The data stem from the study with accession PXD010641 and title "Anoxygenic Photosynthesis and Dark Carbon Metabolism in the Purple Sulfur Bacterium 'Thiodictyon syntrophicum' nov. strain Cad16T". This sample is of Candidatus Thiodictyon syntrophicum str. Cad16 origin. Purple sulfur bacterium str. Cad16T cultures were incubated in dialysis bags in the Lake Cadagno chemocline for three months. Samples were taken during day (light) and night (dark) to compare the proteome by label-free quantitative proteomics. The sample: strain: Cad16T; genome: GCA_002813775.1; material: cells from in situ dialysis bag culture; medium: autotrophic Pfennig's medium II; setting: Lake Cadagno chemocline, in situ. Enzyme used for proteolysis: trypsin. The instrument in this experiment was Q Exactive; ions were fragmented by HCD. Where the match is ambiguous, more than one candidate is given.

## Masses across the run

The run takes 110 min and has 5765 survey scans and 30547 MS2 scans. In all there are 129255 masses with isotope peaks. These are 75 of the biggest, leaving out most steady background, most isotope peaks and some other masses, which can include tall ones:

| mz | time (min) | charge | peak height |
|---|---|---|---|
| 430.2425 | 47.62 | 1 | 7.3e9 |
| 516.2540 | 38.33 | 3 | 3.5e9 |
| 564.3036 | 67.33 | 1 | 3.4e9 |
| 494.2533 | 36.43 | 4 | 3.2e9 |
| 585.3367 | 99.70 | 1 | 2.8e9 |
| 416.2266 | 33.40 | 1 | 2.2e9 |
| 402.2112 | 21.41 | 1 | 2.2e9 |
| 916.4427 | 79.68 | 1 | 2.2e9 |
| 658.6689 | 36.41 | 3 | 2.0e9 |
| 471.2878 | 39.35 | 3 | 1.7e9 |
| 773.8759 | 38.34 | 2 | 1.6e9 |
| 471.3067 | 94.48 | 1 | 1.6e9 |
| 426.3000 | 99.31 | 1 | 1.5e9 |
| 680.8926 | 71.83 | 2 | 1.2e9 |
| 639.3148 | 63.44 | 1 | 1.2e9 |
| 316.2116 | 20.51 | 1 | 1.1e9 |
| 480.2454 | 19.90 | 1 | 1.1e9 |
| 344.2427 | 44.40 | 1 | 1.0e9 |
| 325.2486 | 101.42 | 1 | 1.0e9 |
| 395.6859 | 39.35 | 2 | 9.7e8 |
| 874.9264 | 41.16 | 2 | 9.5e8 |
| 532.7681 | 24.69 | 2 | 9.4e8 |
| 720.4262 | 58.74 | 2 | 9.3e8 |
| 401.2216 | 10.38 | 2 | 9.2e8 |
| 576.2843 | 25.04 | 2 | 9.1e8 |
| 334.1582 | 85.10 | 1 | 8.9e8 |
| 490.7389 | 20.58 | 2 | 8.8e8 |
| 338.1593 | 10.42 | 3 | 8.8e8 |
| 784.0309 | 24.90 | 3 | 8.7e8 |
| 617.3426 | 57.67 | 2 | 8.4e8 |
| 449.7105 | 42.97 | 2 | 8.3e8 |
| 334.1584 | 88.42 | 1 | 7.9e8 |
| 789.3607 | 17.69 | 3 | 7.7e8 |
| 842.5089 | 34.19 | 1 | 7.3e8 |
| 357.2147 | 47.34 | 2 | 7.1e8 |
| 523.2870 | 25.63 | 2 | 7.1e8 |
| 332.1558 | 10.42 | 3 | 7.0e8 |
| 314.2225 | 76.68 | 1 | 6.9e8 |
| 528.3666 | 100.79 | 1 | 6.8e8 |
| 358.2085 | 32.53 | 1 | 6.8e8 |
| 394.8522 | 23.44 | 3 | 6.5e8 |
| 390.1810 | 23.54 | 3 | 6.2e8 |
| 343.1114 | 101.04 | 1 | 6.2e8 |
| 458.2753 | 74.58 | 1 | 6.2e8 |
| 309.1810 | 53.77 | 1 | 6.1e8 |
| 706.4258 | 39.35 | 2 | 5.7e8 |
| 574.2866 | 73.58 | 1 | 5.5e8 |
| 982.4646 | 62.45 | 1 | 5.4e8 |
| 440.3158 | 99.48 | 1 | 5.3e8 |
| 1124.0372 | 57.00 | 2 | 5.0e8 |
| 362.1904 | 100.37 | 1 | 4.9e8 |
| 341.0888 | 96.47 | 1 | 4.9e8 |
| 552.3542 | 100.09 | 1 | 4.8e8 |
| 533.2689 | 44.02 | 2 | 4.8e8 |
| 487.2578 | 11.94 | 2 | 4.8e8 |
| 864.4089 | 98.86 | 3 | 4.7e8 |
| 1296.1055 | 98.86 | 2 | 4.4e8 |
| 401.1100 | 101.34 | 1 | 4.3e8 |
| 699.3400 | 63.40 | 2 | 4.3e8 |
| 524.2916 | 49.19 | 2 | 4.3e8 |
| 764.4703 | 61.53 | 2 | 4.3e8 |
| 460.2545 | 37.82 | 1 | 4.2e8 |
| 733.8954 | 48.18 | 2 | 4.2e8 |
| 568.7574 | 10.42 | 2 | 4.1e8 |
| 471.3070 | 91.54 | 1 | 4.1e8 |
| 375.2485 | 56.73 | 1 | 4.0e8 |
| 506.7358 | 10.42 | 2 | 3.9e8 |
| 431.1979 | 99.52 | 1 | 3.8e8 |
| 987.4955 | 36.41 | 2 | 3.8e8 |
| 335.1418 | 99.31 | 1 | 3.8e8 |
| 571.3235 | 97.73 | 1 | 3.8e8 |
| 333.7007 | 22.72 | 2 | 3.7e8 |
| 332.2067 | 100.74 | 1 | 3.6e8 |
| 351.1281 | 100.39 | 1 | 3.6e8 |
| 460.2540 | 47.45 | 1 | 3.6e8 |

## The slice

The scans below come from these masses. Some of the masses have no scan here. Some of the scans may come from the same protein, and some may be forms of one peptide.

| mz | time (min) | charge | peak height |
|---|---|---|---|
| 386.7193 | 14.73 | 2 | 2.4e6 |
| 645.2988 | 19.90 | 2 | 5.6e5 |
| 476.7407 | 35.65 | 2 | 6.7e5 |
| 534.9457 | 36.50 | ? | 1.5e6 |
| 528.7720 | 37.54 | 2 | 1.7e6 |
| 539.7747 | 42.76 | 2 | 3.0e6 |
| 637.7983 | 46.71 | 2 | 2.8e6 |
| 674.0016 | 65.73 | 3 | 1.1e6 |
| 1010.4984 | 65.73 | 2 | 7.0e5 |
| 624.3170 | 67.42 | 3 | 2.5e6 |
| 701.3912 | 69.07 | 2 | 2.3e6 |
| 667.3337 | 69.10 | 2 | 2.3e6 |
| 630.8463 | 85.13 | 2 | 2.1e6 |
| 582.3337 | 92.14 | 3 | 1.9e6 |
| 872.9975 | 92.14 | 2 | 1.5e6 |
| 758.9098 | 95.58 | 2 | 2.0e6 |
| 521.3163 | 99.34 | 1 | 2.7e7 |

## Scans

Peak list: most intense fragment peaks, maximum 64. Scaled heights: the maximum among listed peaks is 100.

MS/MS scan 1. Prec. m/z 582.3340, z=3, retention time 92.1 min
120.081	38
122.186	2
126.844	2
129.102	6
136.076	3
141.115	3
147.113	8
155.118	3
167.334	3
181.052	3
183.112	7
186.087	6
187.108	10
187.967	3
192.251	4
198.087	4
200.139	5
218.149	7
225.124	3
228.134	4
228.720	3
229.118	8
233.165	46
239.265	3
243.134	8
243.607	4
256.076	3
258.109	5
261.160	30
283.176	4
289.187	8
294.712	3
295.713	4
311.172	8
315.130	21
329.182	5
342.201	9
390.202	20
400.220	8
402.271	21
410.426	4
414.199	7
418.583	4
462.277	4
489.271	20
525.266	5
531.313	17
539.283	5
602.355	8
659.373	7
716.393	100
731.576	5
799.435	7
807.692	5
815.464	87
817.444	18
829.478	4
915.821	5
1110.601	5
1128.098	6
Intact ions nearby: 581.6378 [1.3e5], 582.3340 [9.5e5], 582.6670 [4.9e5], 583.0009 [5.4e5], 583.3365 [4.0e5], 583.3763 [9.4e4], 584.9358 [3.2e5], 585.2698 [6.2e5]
Peptide matches: {"FIEVLNTLVGQELAAK": "99%"}
Source protein: Thiol:disulfide interchange protein DsbA (THSYN_07720, A0A2K8U5J2, Candidatus Thiodictyon)
Matched peaks: 120.081 -> F immonium, 129.102 -> y1-H2O, 147.113 -> y1, 186.087 -> internal-GQ, 200.139 -> y2-H2O, 218.149 -> y2, 225.124 -> internal-IE-H2O, 228.134 -> internal-LN, 229.118 -> internal-EV, 233.165 -> a2, 243.134 -> internal-IE, 258.109 -> internal-QE, 261.160 -> b2, 289.187 -> y3, 311.172 -> internal-LNT-H2O, 315.130 -> internal-GQE, 329.182 -> internal-LNT, 342.201 -> internal-IEV, 390.202 -> b3, 402.271 -> y4, 414.199 -> internal-VGQE, 489.271 -> b4, 531.313 -> y5, 602.355 -> b5, 659.373 -> y6, 716.393 -> b6, 799.435 -> b7-H2O, 815.464 -> y8, 817.444 -> b7

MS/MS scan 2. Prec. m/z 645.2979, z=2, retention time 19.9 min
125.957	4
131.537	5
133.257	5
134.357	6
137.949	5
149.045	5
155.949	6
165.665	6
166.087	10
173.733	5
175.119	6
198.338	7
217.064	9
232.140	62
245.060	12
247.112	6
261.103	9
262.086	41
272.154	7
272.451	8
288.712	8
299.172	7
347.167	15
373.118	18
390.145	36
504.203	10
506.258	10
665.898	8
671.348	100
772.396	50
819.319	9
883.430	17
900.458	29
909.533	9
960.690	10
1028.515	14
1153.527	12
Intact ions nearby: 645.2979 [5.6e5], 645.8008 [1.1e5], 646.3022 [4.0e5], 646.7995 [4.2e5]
Peptide matches: {"M[Oxidation]NQQTPNLDGR": "99%"}
Source protein: 2-oxoacid dehydrogenase acyltransferase catalytic domain-containing protein (THSYN_08195, A0A2K8U7A4, Candidatus Thiodictyon)
Matched peaks: 175.119 -> y1, 232.140 -> y2, 245.060 -> b2-NH3, 262.086 -> b2, 347.167 -> y3, 373.118 -> b3-NH3, 390.145 -> b3, 671.348 -> y6, 772.396 -> y7, 883.430 -> y8-NH3, 900.458 -> y8, 1028.515 -> y9

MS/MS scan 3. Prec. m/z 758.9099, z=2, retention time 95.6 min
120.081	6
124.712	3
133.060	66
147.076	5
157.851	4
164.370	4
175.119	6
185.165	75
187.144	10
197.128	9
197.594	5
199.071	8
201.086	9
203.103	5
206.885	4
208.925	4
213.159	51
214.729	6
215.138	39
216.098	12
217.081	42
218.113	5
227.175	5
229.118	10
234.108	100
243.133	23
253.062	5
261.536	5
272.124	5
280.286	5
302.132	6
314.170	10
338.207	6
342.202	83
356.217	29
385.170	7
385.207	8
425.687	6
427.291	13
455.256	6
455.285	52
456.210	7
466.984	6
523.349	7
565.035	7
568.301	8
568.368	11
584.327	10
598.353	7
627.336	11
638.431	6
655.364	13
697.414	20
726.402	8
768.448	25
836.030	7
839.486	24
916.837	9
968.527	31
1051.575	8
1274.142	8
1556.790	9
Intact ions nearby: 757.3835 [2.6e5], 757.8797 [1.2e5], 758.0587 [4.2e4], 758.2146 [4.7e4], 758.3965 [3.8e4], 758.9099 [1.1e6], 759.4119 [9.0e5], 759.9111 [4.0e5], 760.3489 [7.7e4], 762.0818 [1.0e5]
Peptide matches: {"IVELLEAAETTLTN": "99%"}
Source protein: 2-oxoacid dehydrogenase acyltransferase catalytic domain-containing protein (THSYN_08195, A0A2K8U7A4, Candidatus Thiodictyon)
Matched peaks: 133.060 -> y1, 185.165 -> a2, 187.144 -> internal-TL-CO, 197.128 -> internal-TL-H2O, 201.086 -> internal-EA, 203.103 -> internal-TT, 213.159 -> b2, 215.138 -> internal-TL, 216.098 -> y2-H2O, 217.081 -> y2-NH3, 227.175 -> internal-LL, 229.118 -> internal-VE, 234.108 -> y2, 243.133 -> internal-EL, 272.124 -> internal-EAA, 302.132 -> internal-AET, 314.170 -> internal-LEA, 338.207 -> internal-ELL-H2O, 342.202 -> b3, 356.217 -> internal-ELL, 385.207 -> internal-LEAA, 427.291 -> a4, 455.285 -> b4, 568.368 -> b5, 697.414 -> b6, 768.448 -> b7, 839.486 -> b8, 968.527 -> b9

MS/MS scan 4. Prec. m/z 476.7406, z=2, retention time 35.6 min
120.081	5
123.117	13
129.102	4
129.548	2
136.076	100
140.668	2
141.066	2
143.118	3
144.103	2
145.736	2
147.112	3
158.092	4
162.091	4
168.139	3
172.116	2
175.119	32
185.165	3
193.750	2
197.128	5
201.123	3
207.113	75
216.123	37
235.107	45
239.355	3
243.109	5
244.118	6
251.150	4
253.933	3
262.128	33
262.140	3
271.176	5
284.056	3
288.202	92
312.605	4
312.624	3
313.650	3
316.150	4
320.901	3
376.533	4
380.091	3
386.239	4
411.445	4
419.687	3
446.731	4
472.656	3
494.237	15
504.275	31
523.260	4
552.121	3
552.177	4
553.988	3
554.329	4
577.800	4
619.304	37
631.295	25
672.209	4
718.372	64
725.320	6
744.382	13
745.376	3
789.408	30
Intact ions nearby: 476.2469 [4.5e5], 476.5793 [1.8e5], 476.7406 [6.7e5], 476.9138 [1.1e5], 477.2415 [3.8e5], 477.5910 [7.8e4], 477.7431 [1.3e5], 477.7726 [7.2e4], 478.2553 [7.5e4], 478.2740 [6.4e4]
Peptide matches: {"YAVDTDLR": "99%"}
Source protein: NADP-dependent malic enzyme (THSYN_16475, A0A2K8UBF2, Candidatus Thiodictyon)
Matched peaks: 136.076 -> Y immonium, 158.092 -> y1-NH3, 175.119 -> y1, 207.113 -> a2, 235.107 -> b2, 271.176 -> y2-NH3, 288.202 -> y2, 316.150 -> internal-VDT, 504.275 -> y4, 619.304 -> y5, 718.372 -> y6, 789.408 -> y7

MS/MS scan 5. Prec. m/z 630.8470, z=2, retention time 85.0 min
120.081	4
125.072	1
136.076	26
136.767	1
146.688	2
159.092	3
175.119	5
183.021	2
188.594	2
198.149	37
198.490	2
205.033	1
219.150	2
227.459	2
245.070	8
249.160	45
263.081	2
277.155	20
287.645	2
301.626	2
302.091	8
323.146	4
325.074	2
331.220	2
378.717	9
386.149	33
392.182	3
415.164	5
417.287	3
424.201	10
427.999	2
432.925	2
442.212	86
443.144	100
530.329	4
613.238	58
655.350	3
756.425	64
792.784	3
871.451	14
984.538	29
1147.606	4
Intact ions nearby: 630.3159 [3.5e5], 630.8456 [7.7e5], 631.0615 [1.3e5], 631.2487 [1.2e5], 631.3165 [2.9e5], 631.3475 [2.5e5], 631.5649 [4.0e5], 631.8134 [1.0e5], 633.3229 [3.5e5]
Peptide matches: {"IYIDPEELLR": "99%"}
Source protein: Ferredoxin (THSYN_16375, A0A2K8U9V7, Candidatus Thiodictyon)
Matched peaks: 136.076 -> Y immonium, 175.119 -> y1, 249.160 -> a2, 277.155 -> b2, 378.717 -> y6++, 392.182 -> internal-YID, 530.329 -> y4, 756.425 -> y6, 871.451 -> y7, 984.538 -> y8, 1147.606 -> y9

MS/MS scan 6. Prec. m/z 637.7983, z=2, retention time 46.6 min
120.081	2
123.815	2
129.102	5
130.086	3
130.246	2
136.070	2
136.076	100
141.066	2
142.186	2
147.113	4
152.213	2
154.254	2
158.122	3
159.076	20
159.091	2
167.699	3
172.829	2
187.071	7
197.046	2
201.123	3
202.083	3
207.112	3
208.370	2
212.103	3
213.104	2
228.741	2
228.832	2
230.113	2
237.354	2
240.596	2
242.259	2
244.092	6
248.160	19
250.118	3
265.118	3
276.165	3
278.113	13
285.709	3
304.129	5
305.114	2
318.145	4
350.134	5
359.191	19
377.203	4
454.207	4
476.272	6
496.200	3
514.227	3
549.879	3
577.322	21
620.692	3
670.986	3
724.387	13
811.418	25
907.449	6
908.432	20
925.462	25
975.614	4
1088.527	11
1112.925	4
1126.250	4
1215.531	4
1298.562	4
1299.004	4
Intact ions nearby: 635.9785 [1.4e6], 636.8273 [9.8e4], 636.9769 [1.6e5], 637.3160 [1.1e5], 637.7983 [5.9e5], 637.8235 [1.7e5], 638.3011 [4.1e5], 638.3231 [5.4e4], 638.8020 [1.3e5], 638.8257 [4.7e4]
Peptide matches: {"DAYNSFTVETK": "99%"}
Source protein: Thiol:disulfide interchange protein DsbA (THSYN_07720, A0A2K8U5J2, Candidatus Thiodictyon)
Matched peaks: 120.081 -> F immonium, 129.102 -> y1-H2O, 130.086 -> y1-NH3, 136.076 -> Y immonium, 147.113 -> y1, 159.076 -> a2, 187.071 -> b2, 201.123 -> internal-TV, 202.083 -> internal-NS, 248.160 -> y2, 250.118 -> internal-YN-CO, 278.113 -> internal-YN, 350.134 -> b3, 359.191 -> y3-H2O, 377.203 -> y3, 476.272 -> y4, 577.322 -> y5, 724.387 -> y6, 811.418 -> y7, 907.449 -> y8-H2O, 908.432 -> y8-NH3, 925.462 -> y8, 1088.527 -> y9

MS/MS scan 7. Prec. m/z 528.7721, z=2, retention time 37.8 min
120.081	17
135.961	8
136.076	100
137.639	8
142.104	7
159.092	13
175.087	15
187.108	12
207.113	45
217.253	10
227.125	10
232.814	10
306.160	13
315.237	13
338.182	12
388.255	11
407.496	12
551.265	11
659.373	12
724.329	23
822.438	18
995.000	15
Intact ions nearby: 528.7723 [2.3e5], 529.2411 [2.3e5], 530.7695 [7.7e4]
Peptide matches: {"AYYAAEALGK": "90%"}
Source protein: Thiol:disulfide interchange protein DsbA (THSYN_07720, A0A2K8U5J2, Candidatus Thiodictyon)
Matched peaks: 136.076 -> Y immonium, 187.108 -> y2-NH3, 207.113 -> a2, 388.255 -> y4, 659.373 -> y7, 822.438 -> y8

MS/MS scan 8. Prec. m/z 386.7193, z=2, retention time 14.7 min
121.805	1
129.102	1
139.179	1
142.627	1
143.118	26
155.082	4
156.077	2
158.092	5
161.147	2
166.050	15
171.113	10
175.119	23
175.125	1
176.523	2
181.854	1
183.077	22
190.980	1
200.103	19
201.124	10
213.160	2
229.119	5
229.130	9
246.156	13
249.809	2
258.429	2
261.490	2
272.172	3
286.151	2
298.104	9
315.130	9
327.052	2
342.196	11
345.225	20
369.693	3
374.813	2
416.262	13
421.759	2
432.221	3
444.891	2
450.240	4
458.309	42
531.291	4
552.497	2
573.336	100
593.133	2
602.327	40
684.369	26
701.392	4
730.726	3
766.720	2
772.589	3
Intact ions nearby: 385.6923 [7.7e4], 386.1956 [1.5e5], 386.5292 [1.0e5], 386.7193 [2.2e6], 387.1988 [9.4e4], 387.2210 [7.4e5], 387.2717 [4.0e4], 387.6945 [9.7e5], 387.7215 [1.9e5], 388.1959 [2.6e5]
Peptide matches: {"AQDLVAR": "99%"}
Source protein: Thiol:disulfide interchange protein DsbA (THSYN_07720, A0A2K8U5J2, Candidatus Thiodictyon)
Matched peaks: 143.118 -> internal-VA-CO, 158.092 -> y1-NH3, 171.113 -> internal-VA, 175.119 -> y1, 183.077 -> b2-NH3, 200.103 -> b2, 201.124 -> internal-DL-CO, 213.160 -> internal-LV, 229.119 -> internal-DL, 229.130 -> y2-NH3, 246.156 -> y2, 298.104 -> b3-NH3, 315.130 -> b3, 342.196 -> y6-H2O++, 345.225 -> y3, 458.309 -> y4, 573.336 -> y5, 684.369 -> y6-NH3, 701.392 -> y6

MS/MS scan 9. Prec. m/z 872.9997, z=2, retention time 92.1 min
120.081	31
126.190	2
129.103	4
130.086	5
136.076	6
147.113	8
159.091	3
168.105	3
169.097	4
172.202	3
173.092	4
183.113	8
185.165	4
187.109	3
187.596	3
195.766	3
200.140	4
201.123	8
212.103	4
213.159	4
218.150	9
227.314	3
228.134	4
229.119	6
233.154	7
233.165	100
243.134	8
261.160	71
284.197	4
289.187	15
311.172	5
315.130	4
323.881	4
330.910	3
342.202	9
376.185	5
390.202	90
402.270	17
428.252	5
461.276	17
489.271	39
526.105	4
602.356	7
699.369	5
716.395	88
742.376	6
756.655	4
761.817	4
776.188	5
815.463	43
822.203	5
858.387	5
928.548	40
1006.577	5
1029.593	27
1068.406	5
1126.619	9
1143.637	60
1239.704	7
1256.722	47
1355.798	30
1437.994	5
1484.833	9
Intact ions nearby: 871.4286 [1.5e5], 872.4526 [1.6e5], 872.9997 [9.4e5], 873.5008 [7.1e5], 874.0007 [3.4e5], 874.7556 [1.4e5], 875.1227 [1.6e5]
The same neutral mass as scan 1, at another charge and at about the same time. The peaks in common include that scan's b4, b5, b6, y1, y2, y3, y4 and y8.
Peptide matches: {"FIEVLNTLVGQELAAK": "99%"}
Source protein: Thiol:disulfide interchange protein DsbA (THSYN_07720, A0A2K8U5J2, Candidatus Thiodictyon)
Matched peaks: 120.081 -> F immonium, 129.103 -> y1-H2O, 130.086 -> y1-NH3, 147.113 -> y1, 185.165 -> internal-VL-CO, 200.140 -> y2-H2O, 201.123 -> y2-NH3, 213.159 -> internal-VL, 218.150 -> y2, 228.134 -> internal-LN, 229.119 -> internal-EV, 233.165 -> a2, 243.134 -> internal-IE, 261.160 -> b2, 289.187 -> y3, 315.130 -> internal-GQE, 342.202 -> internal-IEV, 390.202 -> b3, 402.270 -> y4, 428.252 -> internal-VLNT, 461.276 -> a4, 489.271 -> b4, 602.356 -> b5, 699.369 -> b6-NH3, 716.395 -> b6, 815.463 -> y8, 928.548 -> y9, 1029.593 -> b9, 1126.619 -> y11-NH3, 1143.637 -> y11, 1239.704 -> y12-NH3, 1256.722 -> y12, 1355.798 -> y13, 1484.833 -> y14

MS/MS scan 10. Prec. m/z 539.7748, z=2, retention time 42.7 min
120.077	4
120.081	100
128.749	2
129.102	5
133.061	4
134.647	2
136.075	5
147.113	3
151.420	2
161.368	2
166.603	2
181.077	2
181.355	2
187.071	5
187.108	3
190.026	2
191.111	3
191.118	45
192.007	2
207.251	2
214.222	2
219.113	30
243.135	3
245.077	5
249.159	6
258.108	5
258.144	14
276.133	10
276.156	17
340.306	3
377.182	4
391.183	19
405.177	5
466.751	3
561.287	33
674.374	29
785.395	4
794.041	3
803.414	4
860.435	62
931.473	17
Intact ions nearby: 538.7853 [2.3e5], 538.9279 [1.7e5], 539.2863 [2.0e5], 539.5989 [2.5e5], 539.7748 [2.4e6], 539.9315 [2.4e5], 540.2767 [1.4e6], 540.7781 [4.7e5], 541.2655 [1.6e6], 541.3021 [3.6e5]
Peptide matches: {"FAGEIGIDEK": "99%"}
Source protein: Thiol:disulfide interchange protein DsbA (THSYN_07720, A0A2K8U5J2, Candidatus Thiodictyon)
Matched peaks: 120.081 -> F immonium, 129.102 -> y1-H2O, 147.113 -> y1, 187.071 -> internal-GE, 191.118 -> a2, 219.113 -> b2, 243.135 -> internal-EI, 245.077 -> internal-DE, 258.108 -> internal-AGE, 258.144 -> y2-H2O, 276.133 -> b3, 276.156 -> y2, 377.182 -> a4, 391.183 -> y3, 405.177 -> b4, 561.287 -> y5, 674.374 -> y6, 803.414 -> y7, 860.435 -> y8, 931.473 -> y9

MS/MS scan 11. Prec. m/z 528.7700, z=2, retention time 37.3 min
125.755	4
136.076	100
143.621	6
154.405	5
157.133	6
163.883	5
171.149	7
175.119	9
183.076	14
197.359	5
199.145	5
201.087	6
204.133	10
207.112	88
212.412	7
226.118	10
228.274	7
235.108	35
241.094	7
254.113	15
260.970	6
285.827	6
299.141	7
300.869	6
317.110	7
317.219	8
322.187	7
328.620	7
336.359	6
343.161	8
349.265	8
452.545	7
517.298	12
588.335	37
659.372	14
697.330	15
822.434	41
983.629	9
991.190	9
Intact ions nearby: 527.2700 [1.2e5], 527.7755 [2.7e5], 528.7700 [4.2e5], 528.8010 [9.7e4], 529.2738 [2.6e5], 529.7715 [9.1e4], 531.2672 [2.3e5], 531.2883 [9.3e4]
Peptide matches: {"AYYAAEALGK": "99%"}
Source protein: Thiol:disulfide interchange protein DsbA (THSYN_07720, A0A2K8U5J2, Candidatus Thiodictyon)
Matched peaks: 136.076 -> Y immonium, 183.076 -> internal-AE-H2O, 201.087 -> internal-AE, 204.133 -> y2, 207.112 -> a2, 235.108 -> b2, 317.219 -> y3, 343.161 -> internal-AAEA, 517.298 -> y5, 588.335 -> y6, 659.372 -> y7, 822.434 -> y8

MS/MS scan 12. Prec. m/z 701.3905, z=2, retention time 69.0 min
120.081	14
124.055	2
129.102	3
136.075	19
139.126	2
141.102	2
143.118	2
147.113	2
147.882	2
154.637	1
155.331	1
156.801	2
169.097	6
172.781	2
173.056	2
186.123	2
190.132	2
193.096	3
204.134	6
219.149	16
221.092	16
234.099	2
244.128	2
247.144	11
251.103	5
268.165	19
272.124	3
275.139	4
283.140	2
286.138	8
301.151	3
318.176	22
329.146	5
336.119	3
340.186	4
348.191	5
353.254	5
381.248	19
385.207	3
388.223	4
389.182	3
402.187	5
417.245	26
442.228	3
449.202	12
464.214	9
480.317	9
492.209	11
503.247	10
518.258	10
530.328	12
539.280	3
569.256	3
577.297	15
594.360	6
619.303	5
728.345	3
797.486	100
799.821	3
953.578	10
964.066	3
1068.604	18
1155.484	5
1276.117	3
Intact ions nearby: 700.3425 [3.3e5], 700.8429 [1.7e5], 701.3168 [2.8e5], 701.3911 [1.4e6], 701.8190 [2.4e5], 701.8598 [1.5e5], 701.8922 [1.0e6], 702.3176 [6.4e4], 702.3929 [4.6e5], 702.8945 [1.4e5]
Peptide matches: {"YGIDGVPAVIVNGK": "99%"}
Source protein: Thiol:disulfide interchange protein DsbA (THSYN_07720, A0A2K8U5J2, Candidatus Thiodictyon)
Matched peaks: 129.102 -> y1-H2O, 136.075 -> Y immonium, 141.102 -> internal-PA-CO, 147.113 -> y1, 169.097 -> internal-PA, 173.056 -> internal-DG, 186.123 -> y2-H2O, 193.096 -> a2, 204.134 -> y2, 221.092 -> b2, 268.165 -> internal-VPA, 272.124 -> internal-DGV, 286.138 -> internal-GID, 301.151 -> y3-NH3, 318.176 -> y3, 381.248 -> internal-PAVI, 385.207 -> internal-IDGV, 417.245 -> y4, 449.202 -> b4, 480.317 -> internal-PAVIV, 530.328 -> y5, 594.360 -> internal-PAVIVN, 797.486 -> y8, 953.578 -> y10, 1068.604 -> y11

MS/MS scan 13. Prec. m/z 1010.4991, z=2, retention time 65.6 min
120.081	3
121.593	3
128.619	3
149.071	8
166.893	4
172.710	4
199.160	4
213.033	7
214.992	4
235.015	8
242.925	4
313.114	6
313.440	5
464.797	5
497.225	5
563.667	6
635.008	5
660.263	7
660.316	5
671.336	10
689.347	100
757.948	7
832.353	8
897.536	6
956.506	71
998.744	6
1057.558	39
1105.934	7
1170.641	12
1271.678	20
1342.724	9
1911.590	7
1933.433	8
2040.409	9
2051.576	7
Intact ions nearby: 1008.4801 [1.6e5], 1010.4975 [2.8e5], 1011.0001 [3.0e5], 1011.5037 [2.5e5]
Peptide matches: {"AEGGSEFATLTPAVPTATGDK": "90%"}
Source protein: Thiol:disulfide interchange protein DsbA (THSYN_07720, A0A2K8U5J2, Candidatus Thiodictyon)
Matched peaks: 120.081 -> F immonium, 660.263 -> b7-H2O, 671.336 -> y7-H2O, 689.347 -> y7, 832.353 -> b9-H2O, 956.506 -> y10, 1057.558 -> y11, 1170.641 -> y12, 1271.678 -> y13, 1342.724 -> y14

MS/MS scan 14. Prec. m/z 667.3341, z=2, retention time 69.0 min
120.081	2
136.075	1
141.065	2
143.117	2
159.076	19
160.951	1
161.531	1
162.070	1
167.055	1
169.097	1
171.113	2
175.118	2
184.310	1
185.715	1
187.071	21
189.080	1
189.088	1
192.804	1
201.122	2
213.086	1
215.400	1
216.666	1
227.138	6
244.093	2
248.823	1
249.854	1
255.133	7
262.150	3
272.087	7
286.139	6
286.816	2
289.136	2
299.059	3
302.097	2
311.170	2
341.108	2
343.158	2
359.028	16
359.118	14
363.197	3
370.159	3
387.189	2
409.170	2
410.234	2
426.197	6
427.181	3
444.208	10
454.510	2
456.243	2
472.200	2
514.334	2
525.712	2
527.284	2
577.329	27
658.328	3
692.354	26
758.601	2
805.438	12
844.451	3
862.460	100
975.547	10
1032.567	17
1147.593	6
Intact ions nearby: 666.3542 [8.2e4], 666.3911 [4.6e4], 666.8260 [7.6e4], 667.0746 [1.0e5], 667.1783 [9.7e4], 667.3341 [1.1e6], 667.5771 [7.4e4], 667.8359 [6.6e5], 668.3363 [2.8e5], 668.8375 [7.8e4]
Peptide matches: {"DADGLGLDTLTSR": "99%"}
Source protein: 2-oxoacid dehydrogenase acyltransferase catalytic domain-containing protein (THSYN_08195, A0A2K8U7A4, Candidatus Thiodictyon)
Matched peaks: 143.117 -> internal-GL-CO, 159.076 -> a2, 171.113 -> internal-GL, 175.118 -> y1, 187.071 -> b2, 189.088 -> internal-TS, 244.093 -> internal-ADG, 262.150 -> y2, 286.139 -> internal-DGL, 302.097 -> b3, 341.108 -> b4-H2O, 343.158 -> internal-DGLG, 359.118 -> b4, 363.197 -> y3, 387.189 -> internal-GLDT, 444.208 -> a5, 472.200 -> b5, 577.329 -> y5, 658.328 -> p-H2O++, 692.354 -> y6, 805.438 -> y7, 844.451 -> y8-H2O, 862.460 -> y8, 975.547 -> y9, 1032.567 -> y10, 1147.593 -> y11

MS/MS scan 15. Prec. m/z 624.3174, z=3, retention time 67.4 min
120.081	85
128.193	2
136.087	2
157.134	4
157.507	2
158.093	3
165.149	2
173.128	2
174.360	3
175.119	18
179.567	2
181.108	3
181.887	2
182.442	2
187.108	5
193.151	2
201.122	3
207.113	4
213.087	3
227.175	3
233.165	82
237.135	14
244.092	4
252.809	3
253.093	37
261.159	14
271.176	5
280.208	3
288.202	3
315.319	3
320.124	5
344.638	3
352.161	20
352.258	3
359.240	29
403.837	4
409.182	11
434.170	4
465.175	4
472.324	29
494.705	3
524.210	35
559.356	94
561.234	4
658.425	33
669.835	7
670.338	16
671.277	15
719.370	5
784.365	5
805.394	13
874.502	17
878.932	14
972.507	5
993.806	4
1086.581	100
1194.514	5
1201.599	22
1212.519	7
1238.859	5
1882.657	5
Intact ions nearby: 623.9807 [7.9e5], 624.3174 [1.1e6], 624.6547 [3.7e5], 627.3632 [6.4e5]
Peptide matches: {"LFGDVHDPDSEVSIAIR at M+1": "99%"}
Source protein: Ferredoxin (THSYN_16375, A0A2K8U9V7, Candidatus Thiodictyon)
Matched peaks: 120.081 -> F immonium, 158.093 -> y1-NH3, 173.128 -> internal-SI-CO, 175.119 -> y1, 187.108 -> internal-VS, 201.122 -> internal-SI, 213.087 -> internal-DP, 233.165 -> a2, 237.135 -> internal-VH, 253.093 -> internal-HD, 261.159 -> b2, 271.176 -> y2-NH3, 288.202 -> y2, 320.124 -> internal-FGD, 352.161 -> internal-DVH, 359.240 -> y3, 409.182 -> internal-GDVH, 465.175 -> internal-HDPD, 472.324 -> y4, 559.356 -> y5, 658.425 -> y6, 669.835 -> y12++, 670.338 -> y12++ isotope, 719.370 -> y13++, 784.365 -> b7, 805.394 -> y15++, 874.502 -> y8, 878.932 -> y16++, 972.507 -> y9-NH3, 1086.581 -> y10, 1194.514 -> b11-H2O, 1201.599 -> y11, 1212.519 -> b11

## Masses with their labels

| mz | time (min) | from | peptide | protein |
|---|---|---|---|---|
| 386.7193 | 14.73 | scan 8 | AQDLVAR | Thiol:disulfide interchange protein DsbA (A0A2K8U5J2) |
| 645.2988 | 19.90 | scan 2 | M[Oxidation]NQQTPNLDGR | 2-oxoacid dehydrogenase acyltransferase catalytic domain-containing protein (A0A2K8U7A4) |
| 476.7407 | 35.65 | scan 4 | YAVDTDLR | NADP-dependent malic enzyme (A0A2K8UBF2) |
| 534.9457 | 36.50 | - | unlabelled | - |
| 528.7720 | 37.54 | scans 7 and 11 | AYYAAEALGK | Thiol:disulfide interchange protein DsbA (A0A2K8U5J2) |
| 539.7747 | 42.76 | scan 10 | FAGEIGIDEK | Thiol:disulfide interchange protein DsbA (A0A2K8U5J2) |
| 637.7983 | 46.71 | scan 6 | DAYNSFTVETK | Thiol:disulfide interchange protein DsbA (A0A2K8U5J2) |
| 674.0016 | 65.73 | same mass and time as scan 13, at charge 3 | AEGGSEFATLTPAVPTATGDK | Thiol:disulfide interchange protein DsbA (A0A2K8U5J2) |
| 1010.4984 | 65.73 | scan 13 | AEGGSEFATLTPAVPTATGDK | Thiol:disulfide interchange protein DsbA (A0A2K8U5J2) |
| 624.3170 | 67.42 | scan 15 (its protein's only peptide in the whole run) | LFGDVHDPDSEVSIAIR at M+1 | Ferredoxin (A0A2K8U9V7) (rests on one peptide) |
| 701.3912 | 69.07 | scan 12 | YGIDGVPAVIVNGK | Thiol:disulfide interchange protein DsbA (A0A2K8U5J2) |
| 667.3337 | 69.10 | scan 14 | DADGLGLDTLTSR | 2-oxoacid dehydrogenase acyltransferase catalytic domain-containing protein (A0A2K8U7A4) |
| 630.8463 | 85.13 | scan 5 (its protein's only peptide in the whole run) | IYIDPEELLR | Ferredoxin (A0A2K8U9V7) (rests on one peptide) |
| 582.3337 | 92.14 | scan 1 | FIEVLNTLVGQELAAK | Thiol:disulfide interchange protein DsbA (A0A2K8U5J2) |
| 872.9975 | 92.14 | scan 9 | FIEVLNTLVGQELAAK | Thiol:disulfide interchange protein DsbA (A0A2K8U5J2) |
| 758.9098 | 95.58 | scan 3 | IVELLEAAETTLTN | 2-oxoacid dehydrogenase acyltransferase catalytic domain-containing protein (A0A2K8U7A4) |
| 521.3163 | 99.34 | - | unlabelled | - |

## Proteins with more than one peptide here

- Scans 1, 6, 7, 8, 9, 10, 11, 12 and 13: 7 peptides of Thiol:disulfide interchange protein DsbA (THSYN_07720, A0A2K8U5J2, Candidatus Thiodictyon). These scans cover residues 26-46, 96-105, 133-142, 146-156, 160-180 and 194-209 of its 237 residues.
- Scans 2, 3 and 14: 3 peptides of 2-oxoacid dehydrogenase acyltransferase catalytic domain-containing protein (THSYN_08195, A0A2K8U7A4, Candidatus Thiodictyon). These scans cover residues 1-11, 129-141 and 261-274 of its 274 residues.
- Scans 5 and 15: 2 peptides of Ferredoxin (THSYN_16375, A0A2K8U9V7, Candidatus Thiodictyon). These scans cover residues 164-180 and 207-216 of its 240 residues.